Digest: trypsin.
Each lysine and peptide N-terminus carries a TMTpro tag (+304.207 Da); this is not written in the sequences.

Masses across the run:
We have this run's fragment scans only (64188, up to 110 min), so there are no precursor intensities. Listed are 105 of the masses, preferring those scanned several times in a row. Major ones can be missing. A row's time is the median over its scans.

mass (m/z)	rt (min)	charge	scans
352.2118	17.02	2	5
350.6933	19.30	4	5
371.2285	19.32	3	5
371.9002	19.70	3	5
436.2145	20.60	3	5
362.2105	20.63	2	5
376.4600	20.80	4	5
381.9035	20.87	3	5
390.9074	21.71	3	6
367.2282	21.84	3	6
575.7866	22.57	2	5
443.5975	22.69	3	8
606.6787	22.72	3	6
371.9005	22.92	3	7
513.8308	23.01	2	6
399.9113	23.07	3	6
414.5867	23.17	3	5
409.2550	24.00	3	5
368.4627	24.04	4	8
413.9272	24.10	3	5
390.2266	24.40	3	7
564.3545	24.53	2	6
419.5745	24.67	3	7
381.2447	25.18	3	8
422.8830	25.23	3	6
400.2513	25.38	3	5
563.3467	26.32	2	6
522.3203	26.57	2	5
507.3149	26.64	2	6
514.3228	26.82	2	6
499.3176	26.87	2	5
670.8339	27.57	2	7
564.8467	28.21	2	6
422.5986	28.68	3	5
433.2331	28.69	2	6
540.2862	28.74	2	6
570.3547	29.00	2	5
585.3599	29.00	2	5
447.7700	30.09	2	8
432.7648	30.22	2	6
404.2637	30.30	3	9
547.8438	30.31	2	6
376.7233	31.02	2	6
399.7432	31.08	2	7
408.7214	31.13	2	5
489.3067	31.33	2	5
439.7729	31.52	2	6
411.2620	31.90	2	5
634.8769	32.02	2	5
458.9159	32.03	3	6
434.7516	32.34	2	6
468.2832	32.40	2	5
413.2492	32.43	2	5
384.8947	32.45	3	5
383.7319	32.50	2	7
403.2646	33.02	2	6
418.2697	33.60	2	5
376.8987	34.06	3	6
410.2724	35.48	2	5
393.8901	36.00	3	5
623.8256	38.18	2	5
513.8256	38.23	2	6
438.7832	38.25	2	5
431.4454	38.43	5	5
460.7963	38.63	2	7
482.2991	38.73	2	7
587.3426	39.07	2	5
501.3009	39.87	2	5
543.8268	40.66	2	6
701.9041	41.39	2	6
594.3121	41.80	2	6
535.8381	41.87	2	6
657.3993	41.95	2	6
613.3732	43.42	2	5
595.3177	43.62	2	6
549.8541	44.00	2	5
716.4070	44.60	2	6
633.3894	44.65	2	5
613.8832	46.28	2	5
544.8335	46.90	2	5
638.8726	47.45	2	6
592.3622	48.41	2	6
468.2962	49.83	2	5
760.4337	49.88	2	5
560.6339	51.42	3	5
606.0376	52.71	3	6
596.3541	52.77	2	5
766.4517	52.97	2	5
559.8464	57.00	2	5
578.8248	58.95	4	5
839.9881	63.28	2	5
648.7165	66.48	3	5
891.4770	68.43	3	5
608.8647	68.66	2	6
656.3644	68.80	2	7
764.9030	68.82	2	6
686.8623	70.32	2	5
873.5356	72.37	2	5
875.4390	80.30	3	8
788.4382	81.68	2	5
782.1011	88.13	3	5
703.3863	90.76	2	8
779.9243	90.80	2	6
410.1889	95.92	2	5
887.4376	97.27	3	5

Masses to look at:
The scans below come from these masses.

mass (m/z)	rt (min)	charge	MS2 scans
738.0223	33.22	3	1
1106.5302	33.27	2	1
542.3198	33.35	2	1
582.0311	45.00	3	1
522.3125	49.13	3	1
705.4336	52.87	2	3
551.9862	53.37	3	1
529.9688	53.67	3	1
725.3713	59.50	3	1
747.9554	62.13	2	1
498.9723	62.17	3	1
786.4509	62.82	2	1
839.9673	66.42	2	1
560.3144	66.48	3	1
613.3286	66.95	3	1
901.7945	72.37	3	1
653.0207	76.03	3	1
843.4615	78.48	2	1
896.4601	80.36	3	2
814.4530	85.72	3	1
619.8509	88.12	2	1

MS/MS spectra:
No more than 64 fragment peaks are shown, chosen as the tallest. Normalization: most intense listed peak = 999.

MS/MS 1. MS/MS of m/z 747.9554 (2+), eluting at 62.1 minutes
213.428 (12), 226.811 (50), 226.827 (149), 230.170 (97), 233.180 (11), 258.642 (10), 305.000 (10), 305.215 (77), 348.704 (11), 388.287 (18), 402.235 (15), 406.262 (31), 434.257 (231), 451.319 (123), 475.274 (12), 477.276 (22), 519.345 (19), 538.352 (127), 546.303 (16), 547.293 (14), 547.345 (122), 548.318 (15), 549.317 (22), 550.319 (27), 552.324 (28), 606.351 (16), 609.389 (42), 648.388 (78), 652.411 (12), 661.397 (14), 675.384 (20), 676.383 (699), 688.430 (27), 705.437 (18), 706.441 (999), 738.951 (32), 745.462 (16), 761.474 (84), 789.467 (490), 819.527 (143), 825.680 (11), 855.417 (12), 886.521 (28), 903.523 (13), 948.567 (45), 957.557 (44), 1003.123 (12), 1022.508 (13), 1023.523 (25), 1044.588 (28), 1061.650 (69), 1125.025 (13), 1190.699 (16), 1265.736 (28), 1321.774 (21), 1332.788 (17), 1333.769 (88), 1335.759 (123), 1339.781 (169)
Ranking:
  ELEIPASK (prob. 99%)
Assigned peaks: 305.215: tag ion, 406.262: a1, 434.257: b1, 451.319: y1, 519.345: a2, 538.352: y2, 547.345: b2, 609.389: y3, 648.388: a3, 676.383: b3, 688.430: y4-H2O, 706.441: y4, 738.951: p-H2O^2, 761.474: a4, 789.467: b4, 819.527: y5, 886.521: b5, 948.567: y6, 957.557: b6, 1044.588: b7, 1061.650: y7

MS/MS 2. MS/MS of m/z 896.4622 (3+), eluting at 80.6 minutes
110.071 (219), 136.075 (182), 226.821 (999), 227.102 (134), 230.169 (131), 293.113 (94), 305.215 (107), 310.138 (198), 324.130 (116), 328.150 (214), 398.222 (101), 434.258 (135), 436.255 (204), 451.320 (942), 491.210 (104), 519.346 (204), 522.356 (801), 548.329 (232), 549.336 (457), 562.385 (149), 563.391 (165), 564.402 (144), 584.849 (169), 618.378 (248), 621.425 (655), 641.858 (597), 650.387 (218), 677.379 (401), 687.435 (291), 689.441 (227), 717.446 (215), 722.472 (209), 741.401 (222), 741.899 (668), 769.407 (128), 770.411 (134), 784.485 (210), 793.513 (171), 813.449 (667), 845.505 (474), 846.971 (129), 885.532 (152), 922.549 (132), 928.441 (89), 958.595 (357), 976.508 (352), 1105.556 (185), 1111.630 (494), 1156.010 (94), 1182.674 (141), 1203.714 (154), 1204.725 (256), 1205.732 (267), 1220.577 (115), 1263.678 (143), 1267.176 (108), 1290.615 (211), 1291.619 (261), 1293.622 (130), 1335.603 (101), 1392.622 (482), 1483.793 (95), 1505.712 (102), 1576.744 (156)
Ranking:
  MITYYEDN[Deamidated]GIAPETYVAK (prob. 99%)
Assigned peaks: 136.075: immonium Y, 305.215: tag ion, 310.138: internal-PET-H2O, 328.150: internal-PET, 436.255: b1, 451.320: y1, 491.210: internal-PETY, 522.356: y2, 549.336: b2, 621.425: y3, 650.387: b3, 784.485: y4, 813.449: b4, 885.532: y5, 976.508: b5, 1105.556: b6, 1111.630: y7, 1182.674: y8, 1220.577: b7, 1335.603: b8, 1392.622: b9, 1505.712: b10, 1576.744: b11

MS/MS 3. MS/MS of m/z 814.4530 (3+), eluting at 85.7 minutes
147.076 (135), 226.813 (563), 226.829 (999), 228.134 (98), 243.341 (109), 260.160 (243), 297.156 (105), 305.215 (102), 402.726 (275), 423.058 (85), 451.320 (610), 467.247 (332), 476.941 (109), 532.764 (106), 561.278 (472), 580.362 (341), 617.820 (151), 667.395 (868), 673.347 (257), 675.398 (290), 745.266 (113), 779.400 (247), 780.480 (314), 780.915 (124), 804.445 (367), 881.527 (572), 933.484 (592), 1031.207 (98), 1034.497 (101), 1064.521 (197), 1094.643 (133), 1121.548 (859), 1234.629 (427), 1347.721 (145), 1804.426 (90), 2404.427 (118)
Ranking:
  EQLEEMGLINVTLSEK (prob. 99%)
Assigned peaks: 228.134: internal-IN, 305.215: tag ion, 451.320: y1, 580.362: y2, 667.395: y3, 675.398: b3, 780.480: y4, 804.445: b4, 881.527: y5, 933.484: b5, 1064.521: b6, 1094.643: y7, 1121.548: b7, 1234.629: b8, 1347.721: b9

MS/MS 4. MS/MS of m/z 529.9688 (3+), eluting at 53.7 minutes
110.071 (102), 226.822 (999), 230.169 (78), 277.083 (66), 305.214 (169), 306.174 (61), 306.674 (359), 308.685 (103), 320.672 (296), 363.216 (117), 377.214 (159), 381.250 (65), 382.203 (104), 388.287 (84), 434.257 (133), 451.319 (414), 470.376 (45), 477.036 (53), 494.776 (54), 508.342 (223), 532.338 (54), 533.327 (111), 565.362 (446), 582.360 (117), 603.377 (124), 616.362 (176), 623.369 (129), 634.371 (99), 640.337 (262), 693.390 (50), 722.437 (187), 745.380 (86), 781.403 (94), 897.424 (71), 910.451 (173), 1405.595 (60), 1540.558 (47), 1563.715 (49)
Ranking:
  EVTM[Oxidation]ELGGK (prob. 99%)
Assigned peaks: 305.214: tag ion, 434.257: b1, 451.319: y1, 508.342: y2, 533.327: b2, 565.362: y3, 616.362: b3-H2O, 634.371: b3, 781.403: b4, 910.451: b5

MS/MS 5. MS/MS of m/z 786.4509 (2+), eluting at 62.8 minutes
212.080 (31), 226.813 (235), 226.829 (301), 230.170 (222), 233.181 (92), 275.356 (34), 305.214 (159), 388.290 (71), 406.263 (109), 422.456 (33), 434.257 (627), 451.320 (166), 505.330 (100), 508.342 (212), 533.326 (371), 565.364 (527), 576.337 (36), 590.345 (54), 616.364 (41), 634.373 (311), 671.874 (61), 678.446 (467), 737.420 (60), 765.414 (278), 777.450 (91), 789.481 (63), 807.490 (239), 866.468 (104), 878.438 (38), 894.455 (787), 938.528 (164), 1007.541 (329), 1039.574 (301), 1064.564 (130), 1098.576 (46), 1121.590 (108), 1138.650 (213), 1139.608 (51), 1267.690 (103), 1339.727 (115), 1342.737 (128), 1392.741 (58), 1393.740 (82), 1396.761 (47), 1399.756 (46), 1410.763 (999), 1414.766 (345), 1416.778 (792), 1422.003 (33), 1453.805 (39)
Against scan 4, the neutral mass is about 16.00 Da lighter. Shared peaks include scan 4's b1, b2, b3, y1, y2 and y3. Shifted by that mass: that scan's b4 to 765.414, b5 to 894.455.
Ranking:
  EVTMELGGK (prob. 99%)
Assigned peaks: 305.214: tag ion, 406.263: a1, 434.257: b1, 451.320: y1, 505.330: a2, 508.342: y2, 533.326: b2, 565.364: y3, 616.364: b3-H2O, 634.373: b3, 678.446: y4, 737.420: a4, 765.414: b4, 777.450: p-H2O^2, 789.481: y5-H2O, 807.490: y5, 894.455: b5, 938.528: y6, 1007.541: b6, 1039.574: y7, 1064.564: b7, 1121.590: b8, 1138.650: y8

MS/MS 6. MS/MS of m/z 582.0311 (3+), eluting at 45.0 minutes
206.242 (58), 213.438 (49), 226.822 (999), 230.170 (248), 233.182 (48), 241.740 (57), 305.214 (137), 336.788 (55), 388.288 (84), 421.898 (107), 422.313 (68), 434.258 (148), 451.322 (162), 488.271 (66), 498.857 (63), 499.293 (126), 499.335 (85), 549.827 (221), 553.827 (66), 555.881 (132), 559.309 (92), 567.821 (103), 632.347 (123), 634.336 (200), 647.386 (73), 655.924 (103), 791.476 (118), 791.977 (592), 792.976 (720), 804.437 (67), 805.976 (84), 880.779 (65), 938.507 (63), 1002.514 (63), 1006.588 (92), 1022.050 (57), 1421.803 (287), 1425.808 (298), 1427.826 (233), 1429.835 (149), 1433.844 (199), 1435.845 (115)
Ranking:
  EAEIGGKK (prob. 85%)
Assigned peaks: 305.214: tag ion, 434.258: b1, 451.322: y1, 499.335: y4^2, 555.881: y5^2, 634.336: b3, 647.386: b7^2, 655.924: y7^2, 804.437: b5

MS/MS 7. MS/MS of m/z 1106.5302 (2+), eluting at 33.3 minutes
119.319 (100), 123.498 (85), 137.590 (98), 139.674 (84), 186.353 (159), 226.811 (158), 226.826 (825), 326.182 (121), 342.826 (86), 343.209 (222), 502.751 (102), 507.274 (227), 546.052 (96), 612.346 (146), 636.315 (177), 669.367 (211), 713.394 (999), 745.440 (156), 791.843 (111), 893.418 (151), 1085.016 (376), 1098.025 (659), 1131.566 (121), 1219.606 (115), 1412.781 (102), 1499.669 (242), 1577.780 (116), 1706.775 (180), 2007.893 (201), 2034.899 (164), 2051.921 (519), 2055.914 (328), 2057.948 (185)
Ranking:
  SDEEQTSTTTDTPATPAR (prob. 90%)
Assigned peaks: 326.182: y3-NH3, 343.209: y3, 507.274: b2, 612.346: y6, 636.315: b3, 713.394: y7, 893.418: b5, 1098.025: p-NH3^2, 1131.566: y11, 1499.669: b11

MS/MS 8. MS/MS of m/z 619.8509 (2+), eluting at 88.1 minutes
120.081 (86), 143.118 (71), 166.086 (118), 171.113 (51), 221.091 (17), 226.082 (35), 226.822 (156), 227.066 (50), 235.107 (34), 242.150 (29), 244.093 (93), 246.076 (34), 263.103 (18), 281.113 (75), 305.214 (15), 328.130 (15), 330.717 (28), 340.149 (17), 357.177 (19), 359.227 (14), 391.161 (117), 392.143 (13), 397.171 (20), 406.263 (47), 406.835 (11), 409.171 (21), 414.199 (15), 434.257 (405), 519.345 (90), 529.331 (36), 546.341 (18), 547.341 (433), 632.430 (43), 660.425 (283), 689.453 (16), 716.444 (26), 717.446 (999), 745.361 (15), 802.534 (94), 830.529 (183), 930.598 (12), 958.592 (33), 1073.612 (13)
Ranking:
  EILGLQDF (prob. 99%)
Assigned peaks: 120.081: immonium F, 143.118: internal-LG-CO, 166.086: y1, 171.113: internal-LG, 242.150: internal-LQ, 244.093: internal-QD, 263.103: y2-H2O, 281.113: y2, 305.214: tag ion, 357.177: internal-LQD, 391.161: y3-H2O, 392.143: y3-NH3, 406.263: a1, 409.171: y3, 414.199: internal-GLQD, 434.257: b1, 519.345: a2, 529.331: b2-H2O, 547.341: b2, 632.430: a3, 660.425: b3, 689.453: a4, 717.446: b4, 802.534: a5, 830.529: b5, 930.598: a6, 958.592: b6, 1073.612: b7

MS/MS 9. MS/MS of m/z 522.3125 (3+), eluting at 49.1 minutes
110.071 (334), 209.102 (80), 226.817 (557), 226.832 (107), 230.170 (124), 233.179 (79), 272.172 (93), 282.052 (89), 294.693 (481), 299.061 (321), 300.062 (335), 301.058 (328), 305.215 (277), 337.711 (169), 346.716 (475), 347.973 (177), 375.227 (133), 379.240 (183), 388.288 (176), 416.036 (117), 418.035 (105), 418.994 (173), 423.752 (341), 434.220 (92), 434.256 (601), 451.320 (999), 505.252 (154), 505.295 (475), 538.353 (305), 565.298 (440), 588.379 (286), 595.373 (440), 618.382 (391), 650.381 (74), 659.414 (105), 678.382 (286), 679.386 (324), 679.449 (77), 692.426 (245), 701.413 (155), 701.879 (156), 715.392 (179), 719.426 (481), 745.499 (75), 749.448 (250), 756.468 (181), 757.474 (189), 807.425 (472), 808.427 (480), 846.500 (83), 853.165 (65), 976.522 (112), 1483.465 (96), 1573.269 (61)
Ranking:
  EALTPGPGSK (prob. 99%)
Assigned peaks: 305.215: tag ion, 337.711: y4-H2O^2, 346.716: y4^2, 375.227: y5^2, 423.752: y6^2, 434.256: b1, 451.320: y1, 505.295: b2, 538.353: y2, 595.373: y3, 618.382: b3, 692.426: y4, 701.413: b4-H2O, 719.426: b4, 749.448: y5, 846.500: y6

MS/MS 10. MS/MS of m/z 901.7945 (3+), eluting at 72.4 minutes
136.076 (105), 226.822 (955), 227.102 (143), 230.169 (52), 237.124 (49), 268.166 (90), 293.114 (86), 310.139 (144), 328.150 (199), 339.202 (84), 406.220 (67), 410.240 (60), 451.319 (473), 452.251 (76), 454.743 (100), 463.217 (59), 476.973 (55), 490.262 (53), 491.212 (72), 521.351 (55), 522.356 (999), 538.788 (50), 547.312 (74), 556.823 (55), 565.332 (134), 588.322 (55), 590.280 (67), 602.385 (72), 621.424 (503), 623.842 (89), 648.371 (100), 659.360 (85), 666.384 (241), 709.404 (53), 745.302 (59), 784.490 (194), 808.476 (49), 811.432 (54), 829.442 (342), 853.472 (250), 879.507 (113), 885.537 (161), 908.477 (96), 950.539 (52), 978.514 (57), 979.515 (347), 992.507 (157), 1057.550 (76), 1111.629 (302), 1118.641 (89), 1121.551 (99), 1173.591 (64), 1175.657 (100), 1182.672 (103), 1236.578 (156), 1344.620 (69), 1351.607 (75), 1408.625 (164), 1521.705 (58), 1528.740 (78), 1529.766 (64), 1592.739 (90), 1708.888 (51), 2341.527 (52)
Against scan 2, the neutral mass is about 16.00 Da heavier. The peaks in common include that scan's y1, y2, y3, y4, y5, y7 and y8. Shifted by that mass: scan 2's b1 to 452.251, b2 to 565.332, b3 to 666.384, b4 to 829.442, b5 to 992.507.
Ranking:
  M[Oxidation]ITYYEDN[Deamidated]GIAPETYVAK (prob. 99%)
Assigned peaks: 136.076: immonium Y, 227.102: internal-PE, 293.114: internal-YE, 310.139: internal-PET-H2O, 328.150: internal-PET, 339.202: internal-GIAP, 451.319: y1, 452.251: b1, 491.212: internal-PETY, 522.356: y2, 547.312: y7-H2O^2, 565.332: b2, 590.280: internal-PETYV, 602.385: b3-CH4SO, 621.424: y3, 648.371: y9^2, 666.384: b3, 784.490: y4, 811.432: b4-H2O, 829.442: b4, 885.537: y5, 992.507: b5, 1057.550: b6-CH4SO, 1111.629: y7, 1121.551: b6, 1182.672: y8, 1236.578: b7, 1344.620: b9-CH4SO, 1351.607: b8, 1408.625: b9, 1521.705: b10, 1528.740: b11-CH4SO, 1592.739: b11

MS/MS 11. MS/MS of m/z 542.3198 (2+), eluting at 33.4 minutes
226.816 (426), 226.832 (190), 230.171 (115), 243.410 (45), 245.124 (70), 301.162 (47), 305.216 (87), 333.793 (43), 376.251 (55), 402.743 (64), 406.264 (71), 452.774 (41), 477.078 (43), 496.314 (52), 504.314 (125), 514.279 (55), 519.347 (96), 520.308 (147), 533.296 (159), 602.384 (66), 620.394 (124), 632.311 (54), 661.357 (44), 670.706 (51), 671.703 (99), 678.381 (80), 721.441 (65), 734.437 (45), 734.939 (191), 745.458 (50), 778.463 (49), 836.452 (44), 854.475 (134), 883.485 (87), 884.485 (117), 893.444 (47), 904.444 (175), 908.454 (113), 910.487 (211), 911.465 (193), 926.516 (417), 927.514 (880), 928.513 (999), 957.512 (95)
Ranking:
  TLTTTSR (prob. 45%)
Assigned peaks: 245.124: y2-NH3, 305.216: tag ion, 406.264: b1, 519.347: b2, 602.384: b3-H2O, 620.394: b3, 661.357: y6-NH3, 678.381: y6, 721.441: b4

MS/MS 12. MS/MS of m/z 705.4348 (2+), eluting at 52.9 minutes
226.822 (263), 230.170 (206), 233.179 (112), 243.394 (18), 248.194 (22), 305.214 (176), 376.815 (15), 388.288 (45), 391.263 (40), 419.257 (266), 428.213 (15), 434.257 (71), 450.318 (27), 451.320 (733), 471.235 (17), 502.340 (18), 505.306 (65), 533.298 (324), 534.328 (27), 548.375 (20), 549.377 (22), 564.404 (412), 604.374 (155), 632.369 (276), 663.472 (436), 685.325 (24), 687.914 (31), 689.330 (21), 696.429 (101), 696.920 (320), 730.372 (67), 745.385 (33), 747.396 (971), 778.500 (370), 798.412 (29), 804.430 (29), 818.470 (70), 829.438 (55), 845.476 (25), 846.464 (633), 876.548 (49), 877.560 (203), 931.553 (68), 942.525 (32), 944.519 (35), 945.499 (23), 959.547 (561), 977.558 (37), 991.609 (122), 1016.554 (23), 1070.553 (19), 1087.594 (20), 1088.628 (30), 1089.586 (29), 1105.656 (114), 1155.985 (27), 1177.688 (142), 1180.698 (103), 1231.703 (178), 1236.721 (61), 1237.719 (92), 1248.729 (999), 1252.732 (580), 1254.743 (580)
Ranking:
  NNVDVIK (prob. 99%)
Assigned peaks: 305.214: tag ion, 391.263: a1, 419.257: b1, 428.213: internal-NVDV, 451.320: y1, 505.306: a2, 533.298: b2, 564.404: y2, 604.374: a3, 632.369: b3, 663.472: y3, 696.429: p-H2O^2, 696.920: p-NH3^2, 730.372: b4-NH3, 747.396: b4, 778.500: y4, 818.470: a5, 829.438: b5-NH3, 846.464: b5, 877.560: y5, 931.553: a6, 942.525: b6-NH3, 959.547: b6, 991.609: y6

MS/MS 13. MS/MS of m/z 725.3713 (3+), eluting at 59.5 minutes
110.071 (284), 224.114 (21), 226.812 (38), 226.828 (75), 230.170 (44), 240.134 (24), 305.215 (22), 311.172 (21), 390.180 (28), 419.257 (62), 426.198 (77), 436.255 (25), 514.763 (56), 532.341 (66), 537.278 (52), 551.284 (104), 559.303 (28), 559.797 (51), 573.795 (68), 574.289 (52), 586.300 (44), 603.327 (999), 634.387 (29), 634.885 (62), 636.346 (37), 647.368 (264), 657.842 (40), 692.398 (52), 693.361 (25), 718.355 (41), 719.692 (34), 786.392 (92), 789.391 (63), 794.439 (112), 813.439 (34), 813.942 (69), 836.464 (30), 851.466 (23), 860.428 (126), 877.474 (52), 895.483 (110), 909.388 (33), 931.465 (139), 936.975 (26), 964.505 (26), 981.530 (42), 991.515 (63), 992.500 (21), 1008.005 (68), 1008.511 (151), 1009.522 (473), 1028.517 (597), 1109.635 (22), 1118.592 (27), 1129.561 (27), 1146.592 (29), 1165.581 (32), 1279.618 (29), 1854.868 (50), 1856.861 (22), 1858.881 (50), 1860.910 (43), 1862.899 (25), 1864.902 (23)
Ranking:
  NIDFTNHPAAADPVTMR (prob. 99%)
Assigned peaks: 110.071: immonium H, 240.134: internal-PAA, 305.215: tag ion, 311.172: internal-PAAA, 390.180: y3-NH3, 419.257: b1, 426.198: internal-PAAAD, 514.763: y10^2, 532.341: b2, 573.795: b7^2, 574.289: y11-H2O^2, 586.300: y5-NH3, 603.327: y5, 647.368: b3, 657.842: b9^2, 693.361: b10^2, 718.355: y6, 719.692: p-NH3^3, 786.392: b12^2, 789.391: y7, 794.439: b4, 860.428: y8, 877.474: b5-H2O, 895.483: b5, 931.465: y9, 981.530: a6, 991.515: b6-H2O, 992.500: b6-NH3, 1009.522: b6, 1028.517: y10, 1118.592: a7, 1129.561: b7-NH3, 1146.592: b7, 1165.581: y11, 1279.618: y12

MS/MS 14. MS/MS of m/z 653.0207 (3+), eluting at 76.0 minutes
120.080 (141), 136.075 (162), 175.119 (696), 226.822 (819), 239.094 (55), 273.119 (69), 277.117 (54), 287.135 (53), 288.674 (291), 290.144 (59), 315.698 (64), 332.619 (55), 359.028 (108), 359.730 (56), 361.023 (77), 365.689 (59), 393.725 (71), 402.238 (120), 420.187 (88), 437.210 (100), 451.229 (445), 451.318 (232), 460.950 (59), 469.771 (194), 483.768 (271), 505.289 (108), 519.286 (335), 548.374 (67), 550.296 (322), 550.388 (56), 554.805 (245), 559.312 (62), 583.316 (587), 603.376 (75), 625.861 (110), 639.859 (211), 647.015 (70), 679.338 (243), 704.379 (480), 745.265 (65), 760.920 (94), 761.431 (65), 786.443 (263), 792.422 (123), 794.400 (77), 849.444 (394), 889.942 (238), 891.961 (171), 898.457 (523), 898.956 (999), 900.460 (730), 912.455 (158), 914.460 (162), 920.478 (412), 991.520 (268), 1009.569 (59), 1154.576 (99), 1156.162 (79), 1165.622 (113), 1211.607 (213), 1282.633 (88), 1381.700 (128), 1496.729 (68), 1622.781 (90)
Ranking:
  RDVAGYAAGLELFDR (prob. 99%)
Assigned peaks: 120.080: immonium F, 136.075: immonium Y, 175.119: y1, 273.119: y2-NH3, 288.674: b2^2, 290.144: y2, 393.725: b5-NH3^2, 402.238: b5^2, 420.187: y3-NH3, 437.210: y3, 483.768: b6^2, 519.286: b7^2, 550.296: y4, 554.805: b8^2, 559.312: b2-NH3, 583.316: b9^2, 639.859: b10^2, 647.015: p-H2O^3, 679.338: y5, 704.379: b11^2, 760.920: b12^2, 786.443: b5-NH3, 792.422: y6, 849.444: y7, 891.961: b14^2, 920.478: y8, 991.520: y9, 1154.576: y10, 1165.622: b9, 1211.607: y11, 1282.633: y12, 1381.700: y13, 1496.729: y14

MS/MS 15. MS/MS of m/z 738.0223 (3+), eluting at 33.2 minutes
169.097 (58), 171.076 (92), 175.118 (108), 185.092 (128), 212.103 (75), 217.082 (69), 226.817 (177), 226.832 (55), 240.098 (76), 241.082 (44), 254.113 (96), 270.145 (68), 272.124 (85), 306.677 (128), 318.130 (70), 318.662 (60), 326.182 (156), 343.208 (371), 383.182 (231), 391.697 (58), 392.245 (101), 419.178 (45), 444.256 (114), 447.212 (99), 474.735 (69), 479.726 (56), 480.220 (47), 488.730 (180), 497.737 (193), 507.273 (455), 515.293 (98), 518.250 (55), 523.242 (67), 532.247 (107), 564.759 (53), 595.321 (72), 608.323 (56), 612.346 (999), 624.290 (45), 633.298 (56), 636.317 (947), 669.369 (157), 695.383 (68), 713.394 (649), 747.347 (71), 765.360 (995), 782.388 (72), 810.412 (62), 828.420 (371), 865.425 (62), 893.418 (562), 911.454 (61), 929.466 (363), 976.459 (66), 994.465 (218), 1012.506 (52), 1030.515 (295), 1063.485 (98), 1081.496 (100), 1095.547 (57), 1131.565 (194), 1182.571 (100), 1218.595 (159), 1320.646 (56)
The same neutral mass as scan 7, in a different charge state and at about the same time. The peaks in common include scan 7's b2, b3, b5, y3, y6, y7 and y11.
Ranking:
  SDEEQTSTTTDTPATPAR (prob. 99%)
Assigned peaks: 169.097: internal-PA, 175.118: y1, 217.082: internal-TD, 270.145: internal-TPA, 306.677: y6^2, 318.130: internal-TTD, 326.182: y3-NH3, 343.208: y3, 392.245: b1, 419.178: internal-TTTD, 444.256: y4, 507.273: b2, 515.293: y5, 595.321: y6-NH3, 608.323: a3, 612.346: y6, 636.317: b3, 695.383: y7-H2O, 713.394: y7, 747.347: b4-H2O, 765.360: b4, 810.412: y8-H2O, 828.420: y8, 865.425: a5, 893.418: b5, 911.454: y9-H2O, 929.466: y9, 976.459: b6-H2O, 994.465: b6, 1012.506: y10-H2O, 1030.515: y10, 1063.485: b7-H2O, 1081.496: b7, 1131.565: y11, 1218.595: y12

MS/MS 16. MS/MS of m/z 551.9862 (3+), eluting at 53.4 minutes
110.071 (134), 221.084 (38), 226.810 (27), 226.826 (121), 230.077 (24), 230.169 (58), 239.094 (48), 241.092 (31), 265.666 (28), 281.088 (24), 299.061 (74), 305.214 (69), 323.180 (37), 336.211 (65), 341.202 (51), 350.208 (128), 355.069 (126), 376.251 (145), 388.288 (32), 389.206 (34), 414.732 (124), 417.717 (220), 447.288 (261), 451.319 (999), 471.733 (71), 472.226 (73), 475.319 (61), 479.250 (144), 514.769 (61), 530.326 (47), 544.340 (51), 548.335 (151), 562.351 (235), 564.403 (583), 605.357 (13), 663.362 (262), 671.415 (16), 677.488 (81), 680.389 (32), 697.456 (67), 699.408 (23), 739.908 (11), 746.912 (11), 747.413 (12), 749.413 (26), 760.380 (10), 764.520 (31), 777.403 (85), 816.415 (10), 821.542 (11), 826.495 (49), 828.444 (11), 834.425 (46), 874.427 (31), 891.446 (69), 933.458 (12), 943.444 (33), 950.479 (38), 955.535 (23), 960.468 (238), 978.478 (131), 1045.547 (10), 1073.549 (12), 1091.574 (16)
Ranking:
  GLSHEEFVK (prob. 99%)
Assigned peaks: 110.071: immonium H, 305.214: tag ion, 341.202: b4-H2O^2, 350.208: b4^2, 414.732: b5^2, 451.319: y1, 475.319: b2, 479.250: b6^2, 544.340: b3-H2O, 562.351: b3, 671.415: a4, 697.456: y3, 699.408: b4, 826.495: y4, 828.444: b5, 955.535: y5

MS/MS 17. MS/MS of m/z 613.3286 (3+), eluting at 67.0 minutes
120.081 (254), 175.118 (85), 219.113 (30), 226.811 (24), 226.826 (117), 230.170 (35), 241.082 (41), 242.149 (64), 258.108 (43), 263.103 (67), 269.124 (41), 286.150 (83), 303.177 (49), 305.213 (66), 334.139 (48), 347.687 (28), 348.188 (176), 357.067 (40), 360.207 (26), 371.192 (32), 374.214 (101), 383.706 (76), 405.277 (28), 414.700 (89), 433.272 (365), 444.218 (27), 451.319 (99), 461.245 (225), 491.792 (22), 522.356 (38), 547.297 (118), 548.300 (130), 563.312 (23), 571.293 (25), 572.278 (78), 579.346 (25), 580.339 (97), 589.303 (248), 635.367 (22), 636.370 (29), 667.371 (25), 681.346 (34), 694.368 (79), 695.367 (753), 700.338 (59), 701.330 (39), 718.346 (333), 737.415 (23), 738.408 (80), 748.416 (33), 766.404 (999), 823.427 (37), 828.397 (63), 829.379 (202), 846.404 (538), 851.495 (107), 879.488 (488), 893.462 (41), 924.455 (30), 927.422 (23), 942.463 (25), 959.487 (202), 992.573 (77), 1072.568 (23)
Ranking:
  QFDALLQEQSAQR (prob. 99%)
Assigned peaks: 120.081: immonium F, 175.118: y1, 242.149: internal-LQ, 258.108: internal-QE, 263.103: internal-FD, 286.150: y2-NH3, 303.177: y2, 305.213: tag ion, 334.139: internal-FDA, 371.192: internal-LQE, 374.214: y3, 405.277: a1, 414.700: y7-H2O^2, 433.272: b1, 444.218: y4-NH3, 461.245: y4, 563.312: b2-NH3, 571.293: y5-H2O, 572.278: y5-NH3, 580.339: b2, 589.303: y5, 667.371: a3, 695.367: b3, 700.338: y6-H2O, 718.346: y6, 738.408: a4, 766.404: b4, 828.397: y7-H2O, 829.379: y7-NH3, 846.404: y7, 851.495: a5, 879.488: b5, 942.463: y8-NH3, 959.487: y8, 992.573: b6, 1072.568: y9

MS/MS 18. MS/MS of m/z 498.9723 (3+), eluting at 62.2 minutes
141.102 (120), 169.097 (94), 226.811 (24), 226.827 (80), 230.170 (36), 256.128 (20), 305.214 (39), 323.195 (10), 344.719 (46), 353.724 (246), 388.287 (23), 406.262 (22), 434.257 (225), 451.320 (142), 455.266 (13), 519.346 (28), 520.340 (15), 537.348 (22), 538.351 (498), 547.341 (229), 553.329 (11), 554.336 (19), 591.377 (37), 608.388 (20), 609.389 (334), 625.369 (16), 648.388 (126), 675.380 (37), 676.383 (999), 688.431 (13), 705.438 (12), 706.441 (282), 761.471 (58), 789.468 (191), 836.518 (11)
The same neutral mass as scan 1, in a different charge state and at about the same time. Shared peaks include that scan's b1, b2, b3, b4, y1, y2, y3 and y4.
Ranking:
  ELEIPASK (prob. 99%)
Assigned peaks: 141.102: internal-PA-CO, 169.097: internal-PA, 256.128: internal-PAS, 305.214: tag ion, 344.719: y4-H2O^2, 353.724: y4^2, 406.262: a1, 434.257: b1, 451.320: y1, 519.346: a2, 520.340: y2-H2O, 538.351: y2, 547.341: b2, 591.377: y3-H2O, 609.389: y3, 648.388: a3, 676.383: b3, 688.431: y4-H2O, 706.441: y4, 761.471: a4, 789.468: b4

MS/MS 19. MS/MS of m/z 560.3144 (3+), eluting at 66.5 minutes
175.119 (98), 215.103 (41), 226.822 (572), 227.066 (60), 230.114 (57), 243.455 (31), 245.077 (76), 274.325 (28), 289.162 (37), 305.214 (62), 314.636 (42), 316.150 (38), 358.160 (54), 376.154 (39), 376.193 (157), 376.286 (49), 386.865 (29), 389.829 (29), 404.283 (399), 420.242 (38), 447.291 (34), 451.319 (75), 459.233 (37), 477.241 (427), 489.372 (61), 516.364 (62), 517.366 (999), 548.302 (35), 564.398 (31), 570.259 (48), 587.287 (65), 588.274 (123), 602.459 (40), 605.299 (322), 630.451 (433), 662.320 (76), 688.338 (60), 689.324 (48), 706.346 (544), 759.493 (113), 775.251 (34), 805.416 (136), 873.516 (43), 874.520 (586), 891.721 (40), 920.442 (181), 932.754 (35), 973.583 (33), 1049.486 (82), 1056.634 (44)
Ranking:
  VLIEDVTQTSNR (prob. 99%)
Assigned peaks: 175.119: y1, 215.103: internal-DV, 227.066: internal-ED-H2O, 230.114: internal-TQ, 245.077: internal-ED, 289.162: y2, 305.214: tag ion, 316.150: internal-DVT, 358.160: internal-IED, 376.193: y3, 376.286: a1, 404.283: b1, 459.233: y4-H2O, 477.241: y4, 489.372: a2, 517.366: b2, 587.287: y5-H2O, 588.274: y5-NH3, 602.459: a3, 605.299: y5, 630.451: b3, 688.338: y6-H2O, 689.324: y6-NH3, 706.346: y6, 759.493: b4, 805.416: y7, 874.520: b5, 920.442: y8, 973.583: b6, 1049.486: y9, 1056.634: b7-H2O

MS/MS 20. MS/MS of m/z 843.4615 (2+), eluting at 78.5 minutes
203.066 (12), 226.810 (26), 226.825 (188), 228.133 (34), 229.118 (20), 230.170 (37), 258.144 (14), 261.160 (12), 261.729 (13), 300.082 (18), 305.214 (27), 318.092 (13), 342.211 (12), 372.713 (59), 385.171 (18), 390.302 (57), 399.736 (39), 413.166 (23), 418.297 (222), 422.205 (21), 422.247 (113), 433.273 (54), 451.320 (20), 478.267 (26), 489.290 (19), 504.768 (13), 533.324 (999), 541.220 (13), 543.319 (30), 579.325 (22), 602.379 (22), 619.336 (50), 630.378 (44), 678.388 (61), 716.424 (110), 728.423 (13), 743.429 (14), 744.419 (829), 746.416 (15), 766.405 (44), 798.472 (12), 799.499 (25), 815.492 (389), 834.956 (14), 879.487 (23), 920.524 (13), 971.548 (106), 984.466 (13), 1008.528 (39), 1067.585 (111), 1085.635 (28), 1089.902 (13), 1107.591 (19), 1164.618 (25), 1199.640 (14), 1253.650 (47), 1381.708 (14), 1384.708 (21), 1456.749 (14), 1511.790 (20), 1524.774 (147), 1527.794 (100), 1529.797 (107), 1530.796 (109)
Ranking:
  QADFIEVGYALR (prob. 90%)
Assigned peaks: 305.214: tag ion, 342.211: y3-NH3, 433.273: b1, 579.325: y5, 619.336: b3, 678.388: y6, 766.405: b4, 834.956: p-NH3^2, 879.487: b5, 920.524: y8, 1008.528: b6, 1067.585: y9, 1107.591: b7, 1164.618: b8, 1253.650: y11, 1381.708: b10-NH3, 1511.790: b11

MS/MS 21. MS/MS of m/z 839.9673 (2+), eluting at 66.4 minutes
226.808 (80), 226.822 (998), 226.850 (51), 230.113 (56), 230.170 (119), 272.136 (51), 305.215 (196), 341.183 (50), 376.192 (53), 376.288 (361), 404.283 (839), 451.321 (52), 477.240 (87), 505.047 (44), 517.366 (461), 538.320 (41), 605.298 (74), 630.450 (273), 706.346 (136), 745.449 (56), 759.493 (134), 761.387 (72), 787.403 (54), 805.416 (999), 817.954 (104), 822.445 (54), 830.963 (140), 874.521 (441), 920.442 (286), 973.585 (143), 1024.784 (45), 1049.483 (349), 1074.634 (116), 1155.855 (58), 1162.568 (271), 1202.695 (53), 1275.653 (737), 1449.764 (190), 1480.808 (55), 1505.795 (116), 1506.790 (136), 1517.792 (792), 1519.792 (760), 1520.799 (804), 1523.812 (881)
The same neutral mass as scan 19, at another charge and at about the same time. Recurring here: that scan's b6, y3, y4, y5, y6, y7, y8 and y9.
Ranking:
  VLIEDVTQTSNR (prob. 99%)
Assigned peaks: 230.113: internal-TQ, 272.136: y2-NH3, 305.215: tag ion, 376.192: y3, 376.288: a1, 404.283: b1, 477.240: y4, 517.366: b2, 605.298: y5, 630.450: b3, 706.346: y6, 759.493: b4, 787.403: y7-H2O, 805.416: y7, 830.963: p-H2O^2, 874.521: b5, 920.442: y8, 973.585: b6, 1049.483: y9, 1074.634: b7, 1162.568: y10, 1202.695: b8, 1275.653: y11

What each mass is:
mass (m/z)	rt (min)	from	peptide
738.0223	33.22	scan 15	SDEEQTSTTTDTPATPAR
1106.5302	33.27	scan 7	SDEEQTSTTTDTPATPAR
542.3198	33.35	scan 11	TLTTTSR (only a guess)
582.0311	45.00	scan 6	EAEIGGKK
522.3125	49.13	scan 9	EALTPGPGSK
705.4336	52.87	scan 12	NNVDVIK
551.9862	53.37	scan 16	GLSHEEFVK
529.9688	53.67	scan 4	EVTM[Oxidation]ELGGK
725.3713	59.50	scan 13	NIDFTNHPAAADPVTMR
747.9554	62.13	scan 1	ELEIPASK
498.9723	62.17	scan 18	ELEIPASK
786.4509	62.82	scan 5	EVTMELGGK
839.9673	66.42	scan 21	VLIEDVTQTSNR
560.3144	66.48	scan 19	VLIEDVTQTSNR
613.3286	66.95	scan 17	QFDALLQEQSAQR
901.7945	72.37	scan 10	M[Oxidation]ITYYEDN[Deamidated]GIAPETYVAK
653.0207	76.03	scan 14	RDVAGYAAGLELFDR
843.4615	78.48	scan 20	QADFIEVGYALR
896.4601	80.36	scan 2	MITYYEDN[Deamidated]GIAPETYVAK
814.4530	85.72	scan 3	EQLEEMGLINVTLSEK
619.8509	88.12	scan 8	EILGLQDF